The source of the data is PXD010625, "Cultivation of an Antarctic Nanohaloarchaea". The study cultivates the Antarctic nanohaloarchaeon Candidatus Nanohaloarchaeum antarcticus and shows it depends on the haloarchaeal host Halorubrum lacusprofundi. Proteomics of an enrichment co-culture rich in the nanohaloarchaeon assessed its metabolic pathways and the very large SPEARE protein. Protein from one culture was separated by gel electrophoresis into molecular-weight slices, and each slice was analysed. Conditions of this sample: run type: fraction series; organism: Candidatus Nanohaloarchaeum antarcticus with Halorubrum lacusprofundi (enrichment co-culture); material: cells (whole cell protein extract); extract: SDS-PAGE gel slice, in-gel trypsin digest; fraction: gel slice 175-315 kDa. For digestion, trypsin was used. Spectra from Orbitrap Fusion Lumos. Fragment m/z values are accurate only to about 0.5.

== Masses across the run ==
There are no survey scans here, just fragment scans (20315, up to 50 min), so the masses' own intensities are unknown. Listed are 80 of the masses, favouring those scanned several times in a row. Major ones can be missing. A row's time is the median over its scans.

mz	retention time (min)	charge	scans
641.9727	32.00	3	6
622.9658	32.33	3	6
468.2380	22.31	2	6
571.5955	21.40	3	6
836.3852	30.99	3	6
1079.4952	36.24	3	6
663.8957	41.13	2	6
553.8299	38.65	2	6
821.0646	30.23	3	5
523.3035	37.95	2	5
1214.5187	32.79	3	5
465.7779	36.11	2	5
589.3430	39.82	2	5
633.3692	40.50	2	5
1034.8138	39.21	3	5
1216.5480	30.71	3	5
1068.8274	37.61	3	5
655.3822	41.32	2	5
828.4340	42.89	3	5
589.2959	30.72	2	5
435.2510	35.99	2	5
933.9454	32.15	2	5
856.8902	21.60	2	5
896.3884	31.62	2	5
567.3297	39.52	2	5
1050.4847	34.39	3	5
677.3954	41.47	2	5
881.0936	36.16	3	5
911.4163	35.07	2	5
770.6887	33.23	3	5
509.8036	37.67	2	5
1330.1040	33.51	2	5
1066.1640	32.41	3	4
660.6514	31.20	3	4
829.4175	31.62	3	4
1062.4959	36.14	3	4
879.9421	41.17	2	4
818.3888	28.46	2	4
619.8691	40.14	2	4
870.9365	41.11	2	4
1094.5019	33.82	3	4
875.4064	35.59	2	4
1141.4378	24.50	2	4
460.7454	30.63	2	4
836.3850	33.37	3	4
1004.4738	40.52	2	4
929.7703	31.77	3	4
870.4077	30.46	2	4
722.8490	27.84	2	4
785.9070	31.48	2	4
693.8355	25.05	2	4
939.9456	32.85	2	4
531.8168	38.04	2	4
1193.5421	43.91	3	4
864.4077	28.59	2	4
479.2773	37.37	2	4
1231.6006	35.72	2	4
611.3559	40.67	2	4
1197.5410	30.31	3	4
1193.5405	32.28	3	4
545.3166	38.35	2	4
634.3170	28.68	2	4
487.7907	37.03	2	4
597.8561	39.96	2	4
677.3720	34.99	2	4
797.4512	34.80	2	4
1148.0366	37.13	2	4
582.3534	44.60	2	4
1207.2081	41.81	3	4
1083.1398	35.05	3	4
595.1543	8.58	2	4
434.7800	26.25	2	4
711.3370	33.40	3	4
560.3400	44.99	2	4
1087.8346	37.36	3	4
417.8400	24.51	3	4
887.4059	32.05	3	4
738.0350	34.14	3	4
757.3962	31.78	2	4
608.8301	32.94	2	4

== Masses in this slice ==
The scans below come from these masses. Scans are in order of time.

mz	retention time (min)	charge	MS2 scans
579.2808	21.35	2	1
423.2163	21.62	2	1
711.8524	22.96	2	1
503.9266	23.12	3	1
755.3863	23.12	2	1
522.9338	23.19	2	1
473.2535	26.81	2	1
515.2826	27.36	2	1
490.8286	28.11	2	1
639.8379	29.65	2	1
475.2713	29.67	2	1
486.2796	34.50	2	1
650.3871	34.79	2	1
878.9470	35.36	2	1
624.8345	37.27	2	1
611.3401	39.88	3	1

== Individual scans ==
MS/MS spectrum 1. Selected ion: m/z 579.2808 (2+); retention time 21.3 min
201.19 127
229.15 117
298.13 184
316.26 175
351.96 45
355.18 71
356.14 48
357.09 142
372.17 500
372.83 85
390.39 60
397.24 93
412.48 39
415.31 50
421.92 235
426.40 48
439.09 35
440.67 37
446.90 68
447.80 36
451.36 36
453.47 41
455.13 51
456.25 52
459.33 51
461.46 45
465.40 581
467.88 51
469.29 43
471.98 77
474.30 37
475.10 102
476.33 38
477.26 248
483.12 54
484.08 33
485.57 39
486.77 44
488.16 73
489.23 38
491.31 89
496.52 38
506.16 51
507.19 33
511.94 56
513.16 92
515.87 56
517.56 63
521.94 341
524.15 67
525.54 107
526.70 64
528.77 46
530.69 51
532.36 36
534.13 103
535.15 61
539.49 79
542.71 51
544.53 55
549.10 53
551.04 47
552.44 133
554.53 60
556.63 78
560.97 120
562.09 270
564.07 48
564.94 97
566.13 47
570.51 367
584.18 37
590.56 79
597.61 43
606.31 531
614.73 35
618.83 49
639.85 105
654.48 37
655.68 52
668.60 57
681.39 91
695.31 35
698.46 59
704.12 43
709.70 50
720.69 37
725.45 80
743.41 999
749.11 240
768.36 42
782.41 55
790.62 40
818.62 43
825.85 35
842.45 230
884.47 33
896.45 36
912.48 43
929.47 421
Proposed peptides:
1. DLSVHESQSR - 0.99
Fragment ions:
477.26: y(4)
606.31: y(5)
743.41: y(6)
372.17: y(6)^2+
842.45: y(7)
421.92: y(7)^2+
929.47: y(8)
465.40: y(8)^2+
521.94: y(9)^2+
229.15: b(2)
316.26: b(3)
415.31: b(4)
552.44: b(5)
681.39: b(6)
768.36: b(7)
896.45: b(8)
912.48: y(8)-NH3
298.13: b(3)-H2O
397.24: b(4)-H2O
201.19: a(2)
570.51: precursor-H2O^2+

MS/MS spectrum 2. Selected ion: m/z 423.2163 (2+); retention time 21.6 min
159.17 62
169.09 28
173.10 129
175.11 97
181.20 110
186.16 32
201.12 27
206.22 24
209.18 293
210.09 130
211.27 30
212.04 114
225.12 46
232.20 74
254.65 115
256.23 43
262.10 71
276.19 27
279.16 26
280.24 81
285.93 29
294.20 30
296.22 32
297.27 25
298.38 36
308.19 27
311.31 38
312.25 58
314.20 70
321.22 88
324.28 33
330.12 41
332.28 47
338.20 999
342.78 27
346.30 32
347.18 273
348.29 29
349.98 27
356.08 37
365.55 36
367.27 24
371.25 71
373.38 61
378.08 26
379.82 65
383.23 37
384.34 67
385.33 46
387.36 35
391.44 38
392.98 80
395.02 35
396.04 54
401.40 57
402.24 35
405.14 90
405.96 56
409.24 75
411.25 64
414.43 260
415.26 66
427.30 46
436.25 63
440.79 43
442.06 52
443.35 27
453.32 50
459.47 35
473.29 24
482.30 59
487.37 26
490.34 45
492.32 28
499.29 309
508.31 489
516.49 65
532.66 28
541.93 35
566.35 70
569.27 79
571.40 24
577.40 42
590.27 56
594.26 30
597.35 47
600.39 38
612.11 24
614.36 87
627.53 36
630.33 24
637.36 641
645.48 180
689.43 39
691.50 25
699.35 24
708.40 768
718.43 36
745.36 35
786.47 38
Proposed peptides:
1. HAAIDYR - 0.99
Fragment ions:
175.11: y(1)
338.20: y(2)
453.32: y(3)
566.35: y(4)
637.36: y(5)
708.40: y(6)
209.18: b(2)
280.24: b(3)
508.31: b(5)
254.65: b(5)^2+
321.22: y(2)-NH3
436.25: y(3)-NH3
181.20: a(2)
414.43: precursor-H2O^2+

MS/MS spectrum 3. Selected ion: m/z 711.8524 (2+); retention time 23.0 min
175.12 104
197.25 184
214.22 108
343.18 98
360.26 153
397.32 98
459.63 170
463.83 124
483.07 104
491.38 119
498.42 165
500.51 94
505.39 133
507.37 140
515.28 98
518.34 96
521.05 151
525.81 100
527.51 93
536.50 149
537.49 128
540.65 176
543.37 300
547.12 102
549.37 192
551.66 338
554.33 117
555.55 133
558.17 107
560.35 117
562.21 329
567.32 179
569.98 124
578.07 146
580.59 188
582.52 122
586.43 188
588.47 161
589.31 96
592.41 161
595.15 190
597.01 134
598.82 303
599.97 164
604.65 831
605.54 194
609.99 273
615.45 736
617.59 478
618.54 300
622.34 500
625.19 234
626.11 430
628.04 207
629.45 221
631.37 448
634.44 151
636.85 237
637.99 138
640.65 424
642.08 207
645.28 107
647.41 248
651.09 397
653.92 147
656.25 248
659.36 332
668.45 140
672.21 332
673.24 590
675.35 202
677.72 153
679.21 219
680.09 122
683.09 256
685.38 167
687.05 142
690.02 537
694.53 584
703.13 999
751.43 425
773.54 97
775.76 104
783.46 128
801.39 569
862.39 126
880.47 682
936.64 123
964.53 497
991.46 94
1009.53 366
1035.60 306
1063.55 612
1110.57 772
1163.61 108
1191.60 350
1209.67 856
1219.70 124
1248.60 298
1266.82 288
Proposed peptides:
1. GRVTEEEYVQGR - 0.99
Fragment ions:
175.12: y(1)
360.26: y(3)
622.34: y(5)
751.43: y(6)
880.47: y(7)
1009.53: y(8)
505.39: y(8)^2+
1110.57: y(9)
1209.67: y(10)
214.22: b(2)
543.37: b(5)
801.39: b(7)
964.53: b(8)
1063.55: b(9)
1191.60: b(10)
1248.60: b(11)
343.18: y(3)-NH3
991.46: y(8)-H2O
397.32: b(4)-NH3
783.46: b(7)-H2O
515.28: a(5)
703.13: precursor-H2O^2+

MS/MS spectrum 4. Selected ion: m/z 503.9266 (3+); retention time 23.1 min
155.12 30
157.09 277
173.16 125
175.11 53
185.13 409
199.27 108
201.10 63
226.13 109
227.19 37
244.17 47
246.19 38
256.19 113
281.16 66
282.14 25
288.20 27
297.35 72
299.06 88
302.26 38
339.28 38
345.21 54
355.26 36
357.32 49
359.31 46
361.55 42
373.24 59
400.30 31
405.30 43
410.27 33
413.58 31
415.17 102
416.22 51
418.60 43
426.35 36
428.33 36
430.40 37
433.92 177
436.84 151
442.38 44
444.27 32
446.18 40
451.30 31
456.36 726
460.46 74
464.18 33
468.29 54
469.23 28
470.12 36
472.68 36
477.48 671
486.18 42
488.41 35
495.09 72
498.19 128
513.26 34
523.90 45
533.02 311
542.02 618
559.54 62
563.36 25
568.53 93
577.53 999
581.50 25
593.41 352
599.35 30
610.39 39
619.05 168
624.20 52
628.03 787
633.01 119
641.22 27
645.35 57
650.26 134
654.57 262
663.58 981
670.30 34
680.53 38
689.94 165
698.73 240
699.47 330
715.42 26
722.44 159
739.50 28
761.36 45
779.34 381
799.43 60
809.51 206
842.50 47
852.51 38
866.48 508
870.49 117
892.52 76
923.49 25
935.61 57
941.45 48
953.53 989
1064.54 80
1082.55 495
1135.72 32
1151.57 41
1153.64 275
Proposed peptides:
1. LAATAESGSEHPLAR - 0.99
Fragment ions:
175.11: y(1)
246.19: y(2)
359.31: y(3)
456.36: y(4)
593.41: y(5)
722.44: y(6)
809.51: y(7)
405.30: y(7)^2+
866.48: y(8)
433.92: y(8)^2+
953.53: y(9)
477.48: y(9)^2+
1082.55: y(10)
542.02: y(10)^2+
1153.64: y(11)
577.53: y(11)^2+
628.03: y(12)^2+
663.58: y(13)^2+
698.73: y(14)^2+
185.13: b(2)
256.19: b(3)
357.32: b(4)
428.33: b(5)
1151.57: b(12)
633.01: b(13)^2+
1064.54: y(10)-H2O
568.53: y(11)-H2O^2+
619.05: y(12)-H2O^2+
654.57: y(13)-H2O^2+
689.94: y(14)-H2O^2+
339.28: b(4)-H2O
410.27: b(5)-H2O
157.09: a(2) or y(1)-H2O
498.19: precursor-H2O^3+

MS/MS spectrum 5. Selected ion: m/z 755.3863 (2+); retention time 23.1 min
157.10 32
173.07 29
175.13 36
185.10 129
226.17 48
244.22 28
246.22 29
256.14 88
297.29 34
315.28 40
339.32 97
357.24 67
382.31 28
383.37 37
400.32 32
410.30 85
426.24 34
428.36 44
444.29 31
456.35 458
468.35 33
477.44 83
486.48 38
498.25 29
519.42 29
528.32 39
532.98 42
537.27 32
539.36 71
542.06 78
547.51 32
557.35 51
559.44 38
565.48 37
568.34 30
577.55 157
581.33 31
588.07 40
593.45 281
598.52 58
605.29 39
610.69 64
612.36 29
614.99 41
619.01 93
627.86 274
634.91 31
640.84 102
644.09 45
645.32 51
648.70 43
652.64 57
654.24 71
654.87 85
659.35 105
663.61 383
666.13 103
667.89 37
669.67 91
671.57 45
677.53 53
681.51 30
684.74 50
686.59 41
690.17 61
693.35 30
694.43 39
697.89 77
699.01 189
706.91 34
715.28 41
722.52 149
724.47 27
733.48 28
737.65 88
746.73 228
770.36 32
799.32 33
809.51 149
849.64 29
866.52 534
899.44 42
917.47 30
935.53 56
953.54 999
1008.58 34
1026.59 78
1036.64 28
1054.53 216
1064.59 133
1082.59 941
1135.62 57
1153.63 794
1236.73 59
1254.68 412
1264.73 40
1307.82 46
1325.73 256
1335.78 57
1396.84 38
The same neutral mass as scan 4, at another charge and at about the same time. Shared peaks include scan 4's y(9), y(9)^2+, y(10), y(11), y(11)^2+, y(12)^2+, y(13)^2+ and y(14)^2+.
Proposed peptides:
1. LAATAESGSEHPLAR - 0.99
Fragment ions:
175.13: y(1)
246.22: y(2)
456.35: y(4)
593.45: y(5)
722.52: y(6)
809.51: y(7)
866.52: y(8)
953.54: y(9)
477.44: y(9)^2+
1082.59: y(10)
1153.63: y(11)
577.55: y(11)^2+
1254.68: y(12)
627.86: y(12)^2+
1325.73: y(13)
663.61: y(13)^2+
1396.84: y(14)
699.01: y(14)^2+
185.10: b(2)
256.14: b(3)
357.24: b(4)
428.36: b(5)
557.35: b(6)
917.47: b(10)
1054.53: b(11)
1264.73: b(13)
1335.78: b(14)
935.53: y(9)-H2O
1064.59: y(10)-H2O
1135.62: y(11)-H2O
619.01: y(12)-H2O^2+
339.32: b(4)-H2O
410.30: b(5)-H2O
539.36: b(6)-H2O
770.36: b(9)-H2O
899.44: b(10)-H2O
659.35: b(14)-H2O^2+
400.32: a(5)
1026.59: a(11)
746.73: precursor-H2O^2+

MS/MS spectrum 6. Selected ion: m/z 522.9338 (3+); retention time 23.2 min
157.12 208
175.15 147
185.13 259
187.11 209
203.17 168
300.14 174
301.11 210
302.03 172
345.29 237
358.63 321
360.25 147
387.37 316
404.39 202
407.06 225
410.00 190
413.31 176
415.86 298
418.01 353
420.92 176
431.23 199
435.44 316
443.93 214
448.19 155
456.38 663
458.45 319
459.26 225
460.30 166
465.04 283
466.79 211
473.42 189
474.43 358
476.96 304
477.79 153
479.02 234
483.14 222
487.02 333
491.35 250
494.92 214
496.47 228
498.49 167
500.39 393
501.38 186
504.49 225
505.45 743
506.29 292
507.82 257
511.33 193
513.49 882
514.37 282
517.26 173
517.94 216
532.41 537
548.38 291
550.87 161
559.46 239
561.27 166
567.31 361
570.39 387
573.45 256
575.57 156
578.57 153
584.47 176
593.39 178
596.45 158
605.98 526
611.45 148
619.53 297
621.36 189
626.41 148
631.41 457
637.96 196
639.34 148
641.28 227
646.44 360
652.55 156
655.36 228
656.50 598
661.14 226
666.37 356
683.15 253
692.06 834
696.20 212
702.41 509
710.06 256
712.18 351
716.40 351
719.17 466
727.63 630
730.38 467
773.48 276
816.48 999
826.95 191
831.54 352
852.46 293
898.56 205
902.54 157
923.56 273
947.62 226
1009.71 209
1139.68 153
Against scan 5, the neutral mass is about 57.02 Da heavier. The peaks in common include scan 5's b(2), y(1), y(4) and y(5). Moved by the same mass, divided by the ion's charge: that scan's y(8) to 923.56, y(10) to 1139.68, y(11)^2+ to 605.98, y(12)^2+ to 656.50, y(13)^2+ to 692.06.
Proposed peptides:
1. LAATAESGSE[Carbamidomethyl]HPLAR - 0.50
2. LAATAESGSEH[Carbamidomethyl]PLAR - 0.15
3. LAATAE[Carbamidomethyl]SGSEHPLAR - 0.05
Fragment ions (best match):
175.15: y(1)
456.38: y(4)
593.39: y(5)
923.56: y(8)
1139.68: y(10)
570.39: y(10)^2+
605.98: y(11)^2+
656.50: y(12)^2+
692.06: y(13)^2+
727.63: y(14)^2+
185.13: b(2)
157.12: a(2) or y(1)-H2O
517.26: precursor-H2O^3+

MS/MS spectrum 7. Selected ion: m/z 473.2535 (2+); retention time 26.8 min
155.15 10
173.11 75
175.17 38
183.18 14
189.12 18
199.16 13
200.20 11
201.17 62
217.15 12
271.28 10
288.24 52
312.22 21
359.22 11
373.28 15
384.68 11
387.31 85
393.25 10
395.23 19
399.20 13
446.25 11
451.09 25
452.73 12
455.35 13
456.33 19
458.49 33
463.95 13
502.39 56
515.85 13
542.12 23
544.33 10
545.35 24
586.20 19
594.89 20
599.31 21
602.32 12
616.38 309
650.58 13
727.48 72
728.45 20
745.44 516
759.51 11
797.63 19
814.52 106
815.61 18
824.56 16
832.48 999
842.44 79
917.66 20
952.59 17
Proposed peptides:
1. LSENDVLR - 0.99
Fragment ions:
175.17: y(1)
288.24: y(2)
387.31: y(3)
502.39: y(4)
616.38: y(5)
745.44: y(6)
832.48: y(7)
201.17: b(2)
599.31: y(5)-NH3
727.48: y(6)-H2O
814.52: y(7)-H2O
312.22: b(3)-H2O
542.12: b(5)-NH3
173.11: a(2)
815.61: y(7)-H2O M+1

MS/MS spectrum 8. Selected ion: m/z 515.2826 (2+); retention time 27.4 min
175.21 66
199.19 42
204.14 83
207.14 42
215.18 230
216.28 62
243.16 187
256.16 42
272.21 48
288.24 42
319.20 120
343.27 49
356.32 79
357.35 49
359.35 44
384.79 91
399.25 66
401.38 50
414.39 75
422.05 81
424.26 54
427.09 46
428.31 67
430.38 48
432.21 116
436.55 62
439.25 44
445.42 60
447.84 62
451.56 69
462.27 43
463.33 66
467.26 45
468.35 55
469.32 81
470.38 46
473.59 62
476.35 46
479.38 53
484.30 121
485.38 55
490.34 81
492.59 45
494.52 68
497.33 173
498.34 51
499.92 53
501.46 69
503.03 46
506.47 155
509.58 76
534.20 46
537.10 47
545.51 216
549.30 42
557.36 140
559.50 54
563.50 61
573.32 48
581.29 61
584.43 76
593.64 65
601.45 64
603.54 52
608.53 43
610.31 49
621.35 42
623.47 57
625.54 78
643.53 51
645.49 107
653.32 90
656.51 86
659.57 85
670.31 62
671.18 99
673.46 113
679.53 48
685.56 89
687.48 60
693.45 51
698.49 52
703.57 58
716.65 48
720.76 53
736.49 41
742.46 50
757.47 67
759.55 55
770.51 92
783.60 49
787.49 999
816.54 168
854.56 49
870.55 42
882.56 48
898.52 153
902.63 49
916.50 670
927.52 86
Proposed peptides:
1. IELDEAALR - 0.95
Fragment ions:
175.21: y(1)
288.24: y(2)
359.35: y(3)
430.38: y(4)
787.49: y(7)
916.50: y(8)
243.16: b(2)
356.32: b(3)
671.18: b(6)
742.46: b(7)
770.51: y(7)-NH3
898.52: y(8)-H2O
653.32: b(6)-H2O
215.18: a(2)
506.47: precursor-H2O^2+

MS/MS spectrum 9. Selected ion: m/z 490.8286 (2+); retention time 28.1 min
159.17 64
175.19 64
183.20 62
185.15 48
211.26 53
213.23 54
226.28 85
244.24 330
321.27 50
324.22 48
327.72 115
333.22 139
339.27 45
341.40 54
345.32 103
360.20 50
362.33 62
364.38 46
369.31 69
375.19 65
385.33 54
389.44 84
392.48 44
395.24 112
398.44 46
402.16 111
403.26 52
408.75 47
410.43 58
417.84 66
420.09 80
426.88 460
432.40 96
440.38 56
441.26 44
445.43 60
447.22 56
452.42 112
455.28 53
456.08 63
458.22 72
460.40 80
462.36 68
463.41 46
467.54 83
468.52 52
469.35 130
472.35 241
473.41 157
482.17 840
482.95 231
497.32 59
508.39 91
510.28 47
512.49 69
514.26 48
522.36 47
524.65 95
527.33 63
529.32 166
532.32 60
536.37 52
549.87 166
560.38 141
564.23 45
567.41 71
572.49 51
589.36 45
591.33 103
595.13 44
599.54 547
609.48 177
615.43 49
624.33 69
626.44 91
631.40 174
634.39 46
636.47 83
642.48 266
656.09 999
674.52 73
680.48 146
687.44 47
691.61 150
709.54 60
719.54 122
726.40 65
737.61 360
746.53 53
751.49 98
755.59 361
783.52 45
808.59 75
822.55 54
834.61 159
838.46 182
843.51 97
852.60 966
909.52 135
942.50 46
Proposed peptides:
1. KPLIALTPK - 0.99
Fragment ions:
244.24: y(2)
345.32: y(3)
529.32: y(5)
642.48: y(6)
755.59: y(7)
852.60: y(8)
426.88: y(8)^2+
226.28: b(2)
339.27: b(3)
452.42: b(4)
636.47: b(6)
737.61: b(7)
834.61: b(8)
440.38: y(4)-H2O
321.27: b(3)-H2O
719.54: b(7)-H2O
709.54: a(7)
482.17: precursor-H2O^2+

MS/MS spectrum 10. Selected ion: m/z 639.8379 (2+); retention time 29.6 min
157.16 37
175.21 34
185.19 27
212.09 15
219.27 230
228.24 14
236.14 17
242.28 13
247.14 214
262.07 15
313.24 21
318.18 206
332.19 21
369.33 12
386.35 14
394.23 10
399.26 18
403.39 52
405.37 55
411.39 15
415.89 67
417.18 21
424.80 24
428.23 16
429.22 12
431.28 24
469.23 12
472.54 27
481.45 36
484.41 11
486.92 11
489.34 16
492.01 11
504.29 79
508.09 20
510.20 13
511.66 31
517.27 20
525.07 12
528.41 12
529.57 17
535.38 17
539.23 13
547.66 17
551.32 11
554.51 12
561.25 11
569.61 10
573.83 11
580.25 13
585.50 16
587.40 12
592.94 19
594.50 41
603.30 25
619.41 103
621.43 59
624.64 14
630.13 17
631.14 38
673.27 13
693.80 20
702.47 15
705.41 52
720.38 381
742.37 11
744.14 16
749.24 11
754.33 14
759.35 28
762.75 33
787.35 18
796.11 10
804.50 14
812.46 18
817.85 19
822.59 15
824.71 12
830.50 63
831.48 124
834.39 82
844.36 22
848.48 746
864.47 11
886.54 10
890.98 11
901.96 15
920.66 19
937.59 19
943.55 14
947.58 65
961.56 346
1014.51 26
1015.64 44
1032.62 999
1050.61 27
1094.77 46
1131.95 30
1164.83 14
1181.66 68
Proposed peptides:
1. FVAIQTDVTER - 0.99
Fragment ions:
175.21: y(1)
405.37: y(3)
504.29: y(4)
619.41: y(5)
720.38: y(6)
848.48: y(7)
424.80: y(7)^2+
961.56: y(8)
481.45: y(8)^2+
1032.62: y(9)
247.14: b(2)
318.18: b(3)
431.28: b(4)
157.16: y(1)-H2O
830.50: y(7)-H2O
831.48: y(7)-NH3
1014.51: y(9)-H2O
1015.64: y(9)-NH3
219.27: a(2)
403.39: a(4)
947.58: a(9)

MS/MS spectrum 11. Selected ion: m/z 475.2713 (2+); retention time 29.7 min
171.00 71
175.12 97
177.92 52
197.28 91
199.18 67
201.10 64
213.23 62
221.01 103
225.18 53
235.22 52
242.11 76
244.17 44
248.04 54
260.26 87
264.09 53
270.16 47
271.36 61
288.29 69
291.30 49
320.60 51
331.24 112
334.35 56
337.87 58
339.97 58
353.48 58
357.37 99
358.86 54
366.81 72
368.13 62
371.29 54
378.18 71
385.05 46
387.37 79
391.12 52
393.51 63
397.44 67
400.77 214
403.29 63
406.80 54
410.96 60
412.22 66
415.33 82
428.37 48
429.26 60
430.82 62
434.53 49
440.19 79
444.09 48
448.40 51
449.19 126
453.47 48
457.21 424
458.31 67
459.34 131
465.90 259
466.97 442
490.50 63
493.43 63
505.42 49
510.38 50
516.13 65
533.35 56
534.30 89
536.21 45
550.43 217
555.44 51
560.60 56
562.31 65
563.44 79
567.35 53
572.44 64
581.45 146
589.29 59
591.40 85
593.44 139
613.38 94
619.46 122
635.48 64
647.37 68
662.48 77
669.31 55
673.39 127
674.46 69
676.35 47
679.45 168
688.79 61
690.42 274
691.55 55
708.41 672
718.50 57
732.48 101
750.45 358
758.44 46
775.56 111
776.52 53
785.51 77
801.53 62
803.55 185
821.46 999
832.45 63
Proposed peptides:
1. KLDFDALK - 0.98
Fragment ions:
260.26: y(2)
331.24: y(3)
593.44: y(5)
708.41: y(6)
821.46: y(7)
357.37: b(3)
619.46: b(5)
690.42: b(6)
803.55: b(7)
428.37: y(4)-H2O
225.18: b(2)-NH3
673.39: b(6)-NH3
785.51: b(7)-H2O
591.40: a(5)
775.56: a(7)
674.46: b(6)-NH3 M+1
691.55: b(6) M+1

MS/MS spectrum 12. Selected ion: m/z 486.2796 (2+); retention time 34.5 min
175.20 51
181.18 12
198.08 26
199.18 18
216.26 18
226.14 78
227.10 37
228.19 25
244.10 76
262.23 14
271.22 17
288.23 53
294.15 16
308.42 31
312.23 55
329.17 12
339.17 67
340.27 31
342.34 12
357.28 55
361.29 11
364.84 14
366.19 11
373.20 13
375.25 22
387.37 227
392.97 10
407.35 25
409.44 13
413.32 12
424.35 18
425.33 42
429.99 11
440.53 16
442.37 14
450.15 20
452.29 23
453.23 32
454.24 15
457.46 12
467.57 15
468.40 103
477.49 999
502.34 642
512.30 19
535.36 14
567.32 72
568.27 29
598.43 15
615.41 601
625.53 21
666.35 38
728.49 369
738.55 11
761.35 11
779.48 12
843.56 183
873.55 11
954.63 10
Proposed peptides:
1. QDIIDVLR - 0.99
Fragment ions:
175.20: y(1)
288.23: y(2)
387.37: y(3)
502.34: y(4)
615.41: y(5)
308.42: y(5)^2+
728.49: y(6)
843.56: y(7)
244.10: b(2)
357.28: b(3)
226.14: b(2)-H2O
339.17: b(3)-H2O
452.29: b(4)-H2O
453.23: b(4)-NH3
567.32: b(5)-H2O
666.35: b(6)-H2O
477.49: precursor-H2O^2+

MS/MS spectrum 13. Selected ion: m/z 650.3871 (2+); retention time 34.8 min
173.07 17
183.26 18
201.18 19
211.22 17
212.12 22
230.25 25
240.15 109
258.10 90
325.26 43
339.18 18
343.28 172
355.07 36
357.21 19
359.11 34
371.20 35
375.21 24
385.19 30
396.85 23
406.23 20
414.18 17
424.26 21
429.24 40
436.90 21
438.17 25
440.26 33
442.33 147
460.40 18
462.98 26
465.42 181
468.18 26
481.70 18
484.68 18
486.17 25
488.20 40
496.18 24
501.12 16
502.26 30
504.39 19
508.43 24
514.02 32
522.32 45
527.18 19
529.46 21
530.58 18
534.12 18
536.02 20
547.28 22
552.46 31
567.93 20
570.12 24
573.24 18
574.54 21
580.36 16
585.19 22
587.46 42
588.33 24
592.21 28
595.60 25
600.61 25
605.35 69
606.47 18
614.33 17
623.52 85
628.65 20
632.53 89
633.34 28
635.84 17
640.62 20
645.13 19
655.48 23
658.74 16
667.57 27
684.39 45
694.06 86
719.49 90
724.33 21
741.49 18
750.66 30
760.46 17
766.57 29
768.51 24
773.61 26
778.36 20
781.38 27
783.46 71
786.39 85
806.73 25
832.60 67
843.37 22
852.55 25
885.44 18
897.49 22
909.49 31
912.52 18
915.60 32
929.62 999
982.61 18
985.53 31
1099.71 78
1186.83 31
Proposed peptides:
1. LSGIPLNYPVVK - 0.98
Fragment ions:
442.33: y(4)
605.35: y(5)
719.49: y(6)
832.60: y(7)
929.62: y(8)
465.42: y(8)^2+
1099.71: y(10)
1186.83: y(11)
258.10: b(3)
371.20: b(4)
468.18: b(5)
424.26: y(4)-H2O
587.46: y(5)-H2O
240.15: b(3)-H2O
230.25: a(3)
343.28: a(4)
440.26: a(5)
606.47: y(5) M+1

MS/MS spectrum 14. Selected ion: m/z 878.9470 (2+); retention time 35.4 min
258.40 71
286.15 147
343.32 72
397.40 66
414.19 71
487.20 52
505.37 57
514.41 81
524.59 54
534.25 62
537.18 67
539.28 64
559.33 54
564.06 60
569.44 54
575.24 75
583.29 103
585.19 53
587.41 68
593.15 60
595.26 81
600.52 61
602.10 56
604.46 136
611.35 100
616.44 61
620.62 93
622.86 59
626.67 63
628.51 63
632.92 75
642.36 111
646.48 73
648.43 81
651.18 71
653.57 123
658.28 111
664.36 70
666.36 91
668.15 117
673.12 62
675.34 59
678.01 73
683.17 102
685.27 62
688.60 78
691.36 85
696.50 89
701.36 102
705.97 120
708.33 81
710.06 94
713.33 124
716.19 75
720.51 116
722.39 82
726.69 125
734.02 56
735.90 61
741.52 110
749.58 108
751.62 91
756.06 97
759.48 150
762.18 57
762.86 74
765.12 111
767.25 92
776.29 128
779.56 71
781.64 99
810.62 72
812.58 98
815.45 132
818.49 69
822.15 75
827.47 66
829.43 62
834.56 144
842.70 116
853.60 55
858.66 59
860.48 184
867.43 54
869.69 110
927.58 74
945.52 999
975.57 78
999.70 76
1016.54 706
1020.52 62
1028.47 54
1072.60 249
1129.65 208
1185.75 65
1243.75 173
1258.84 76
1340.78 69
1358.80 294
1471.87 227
Proposed peptides:
1. VWIDNLAPEDVAASTR - 0.99
Fragment ions:
505.37: y(5)
604.46: y(6)
945.52: y(9)
1016.54: y(10)
1129.65: y(11)
1243.75: y(12)
1358.80: y(13)
1471.87: y(14)
286.15: b(2)
514.41: b(4)
628.51: b(5)
741.52: b(6)
812.58: b(7)
587.41: y(6)-NH3
701.36: y(7)-H2O
927.58: y(9)-H2O
1340.78: y(13)-H2O
611.35: b(5)-NH3
1020.52: b(9)-H2O

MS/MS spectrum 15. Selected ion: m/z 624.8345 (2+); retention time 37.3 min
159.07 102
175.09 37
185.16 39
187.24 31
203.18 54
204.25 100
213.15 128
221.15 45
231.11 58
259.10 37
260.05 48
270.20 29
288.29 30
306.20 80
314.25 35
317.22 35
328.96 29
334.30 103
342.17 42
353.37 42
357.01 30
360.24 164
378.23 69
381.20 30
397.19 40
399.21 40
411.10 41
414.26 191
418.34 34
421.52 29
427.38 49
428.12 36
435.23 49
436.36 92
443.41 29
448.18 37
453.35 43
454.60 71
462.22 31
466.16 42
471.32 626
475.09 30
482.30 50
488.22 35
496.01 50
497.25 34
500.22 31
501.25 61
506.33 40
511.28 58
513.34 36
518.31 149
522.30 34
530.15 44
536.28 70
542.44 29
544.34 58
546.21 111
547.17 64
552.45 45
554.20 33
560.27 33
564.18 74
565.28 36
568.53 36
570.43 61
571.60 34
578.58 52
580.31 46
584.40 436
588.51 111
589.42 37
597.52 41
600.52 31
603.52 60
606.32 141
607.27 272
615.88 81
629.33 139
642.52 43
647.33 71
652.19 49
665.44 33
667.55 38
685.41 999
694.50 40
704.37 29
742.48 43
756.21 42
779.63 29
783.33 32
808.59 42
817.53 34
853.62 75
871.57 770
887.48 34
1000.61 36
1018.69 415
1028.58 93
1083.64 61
Proposed peptides:
1. ETFWTIGPIGK - 0.99
Fragment ions:
204.25: y(2)
317.22: y(3)
414.26: y(4)
471.32: y(5)
584.40: y(6)
685.41: y(7)
871.57: y(8)
436.36: y(8)^2+
1018.69: y(9)
231.11: b(2)
378.23: b(3)
564.18: b(4)
334.30: y(7)-H2O^2+
1000.61: y(9)-H2O
213.15: b(2)-H2O
360.24: b(3)-H2O
546.21: b(4)-H2O
647.33: b(5)-H2O
1028.58: b(9)-NH3
203.18: a(2)
536.28: a(4)
615.88: precursor-H2O^2+
159.07: imm. W
565.28: b(4) M+1

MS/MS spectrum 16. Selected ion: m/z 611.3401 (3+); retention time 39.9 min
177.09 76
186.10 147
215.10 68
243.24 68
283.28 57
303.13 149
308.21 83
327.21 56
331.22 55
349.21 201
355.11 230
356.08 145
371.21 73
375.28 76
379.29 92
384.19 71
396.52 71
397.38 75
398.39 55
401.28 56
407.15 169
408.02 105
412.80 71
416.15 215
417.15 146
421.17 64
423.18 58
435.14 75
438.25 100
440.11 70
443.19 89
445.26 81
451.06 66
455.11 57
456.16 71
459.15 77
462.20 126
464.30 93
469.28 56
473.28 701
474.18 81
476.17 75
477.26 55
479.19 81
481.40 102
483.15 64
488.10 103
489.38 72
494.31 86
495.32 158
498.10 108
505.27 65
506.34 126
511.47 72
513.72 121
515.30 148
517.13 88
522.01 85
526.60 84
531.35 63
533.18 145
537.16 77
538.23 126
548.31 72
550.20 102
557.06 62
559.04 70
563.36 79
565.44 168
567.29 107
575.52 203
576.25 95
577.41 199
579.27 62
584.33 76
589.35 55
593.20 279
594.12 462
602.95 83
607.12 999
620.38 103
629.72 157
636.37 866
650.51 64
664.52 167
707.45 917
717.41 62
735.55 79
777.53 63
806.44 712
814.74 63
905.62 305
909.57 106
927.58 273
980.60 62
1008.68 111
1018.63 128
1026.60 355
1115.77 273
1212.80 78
Proposed peptides:
1. ANYLASPPLVVAYGLAGR - 0.99
Fragment ions:
303.13: y(3)
416.15: y(4)
473.28: y(5)
636.37: y(6)
707.45: y(7)
806.44: y(8)
905.62: y(9)
1018.63: y(10)
1115.77: y(11)
1212.80: y(12)
607.12: y(12)^2+
650.51: y(13)^2+
186.10: b(2)
349.21: b(3)
462.20: b(4)
533.18: b(5)
620.38: b(6)
717.41: b(7)
927.58: b(9)
464.30: b(9)^2+
1026.60: b(10)
513.72: b(10)^2+
563.36: b(11)^2+
215.10: y(2)-NH3
331.22: b(3)-H2O
445.26: b(4)-NH3
515.30: b(5)-H2O
474.18: y(5) M+1

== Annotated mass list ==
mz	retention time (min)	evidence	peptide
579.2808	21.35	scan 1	DLSVHESQSR
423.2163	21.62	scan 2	HAAIDYR
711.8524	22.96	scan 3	GRVTEEEYVQGR
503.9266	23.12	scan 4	LAATAESGSEHPLAR
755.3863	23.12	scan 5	LAATAESGSEHPLAR
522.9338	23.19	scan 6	LAATAESGSE[Carbamidomethyl]HPLAR (uncertain)
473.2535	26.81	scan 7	LSENDVLR
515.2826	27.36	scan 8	IELDEAALR
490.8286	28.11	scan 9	KPLIALTPK
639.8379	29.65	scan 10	FVAIQTDVTER
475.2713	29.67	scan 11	KLDFDALK
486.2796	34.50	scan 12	QDIIDVLR
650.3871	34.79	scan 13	LSGIPLNYPVVK
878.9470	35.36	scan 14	VWIDNLAPEDVAASTR
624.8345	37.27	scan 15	ETFWTIGPIGK
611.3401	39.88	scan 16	ANYLASPPLVVAYGLAGR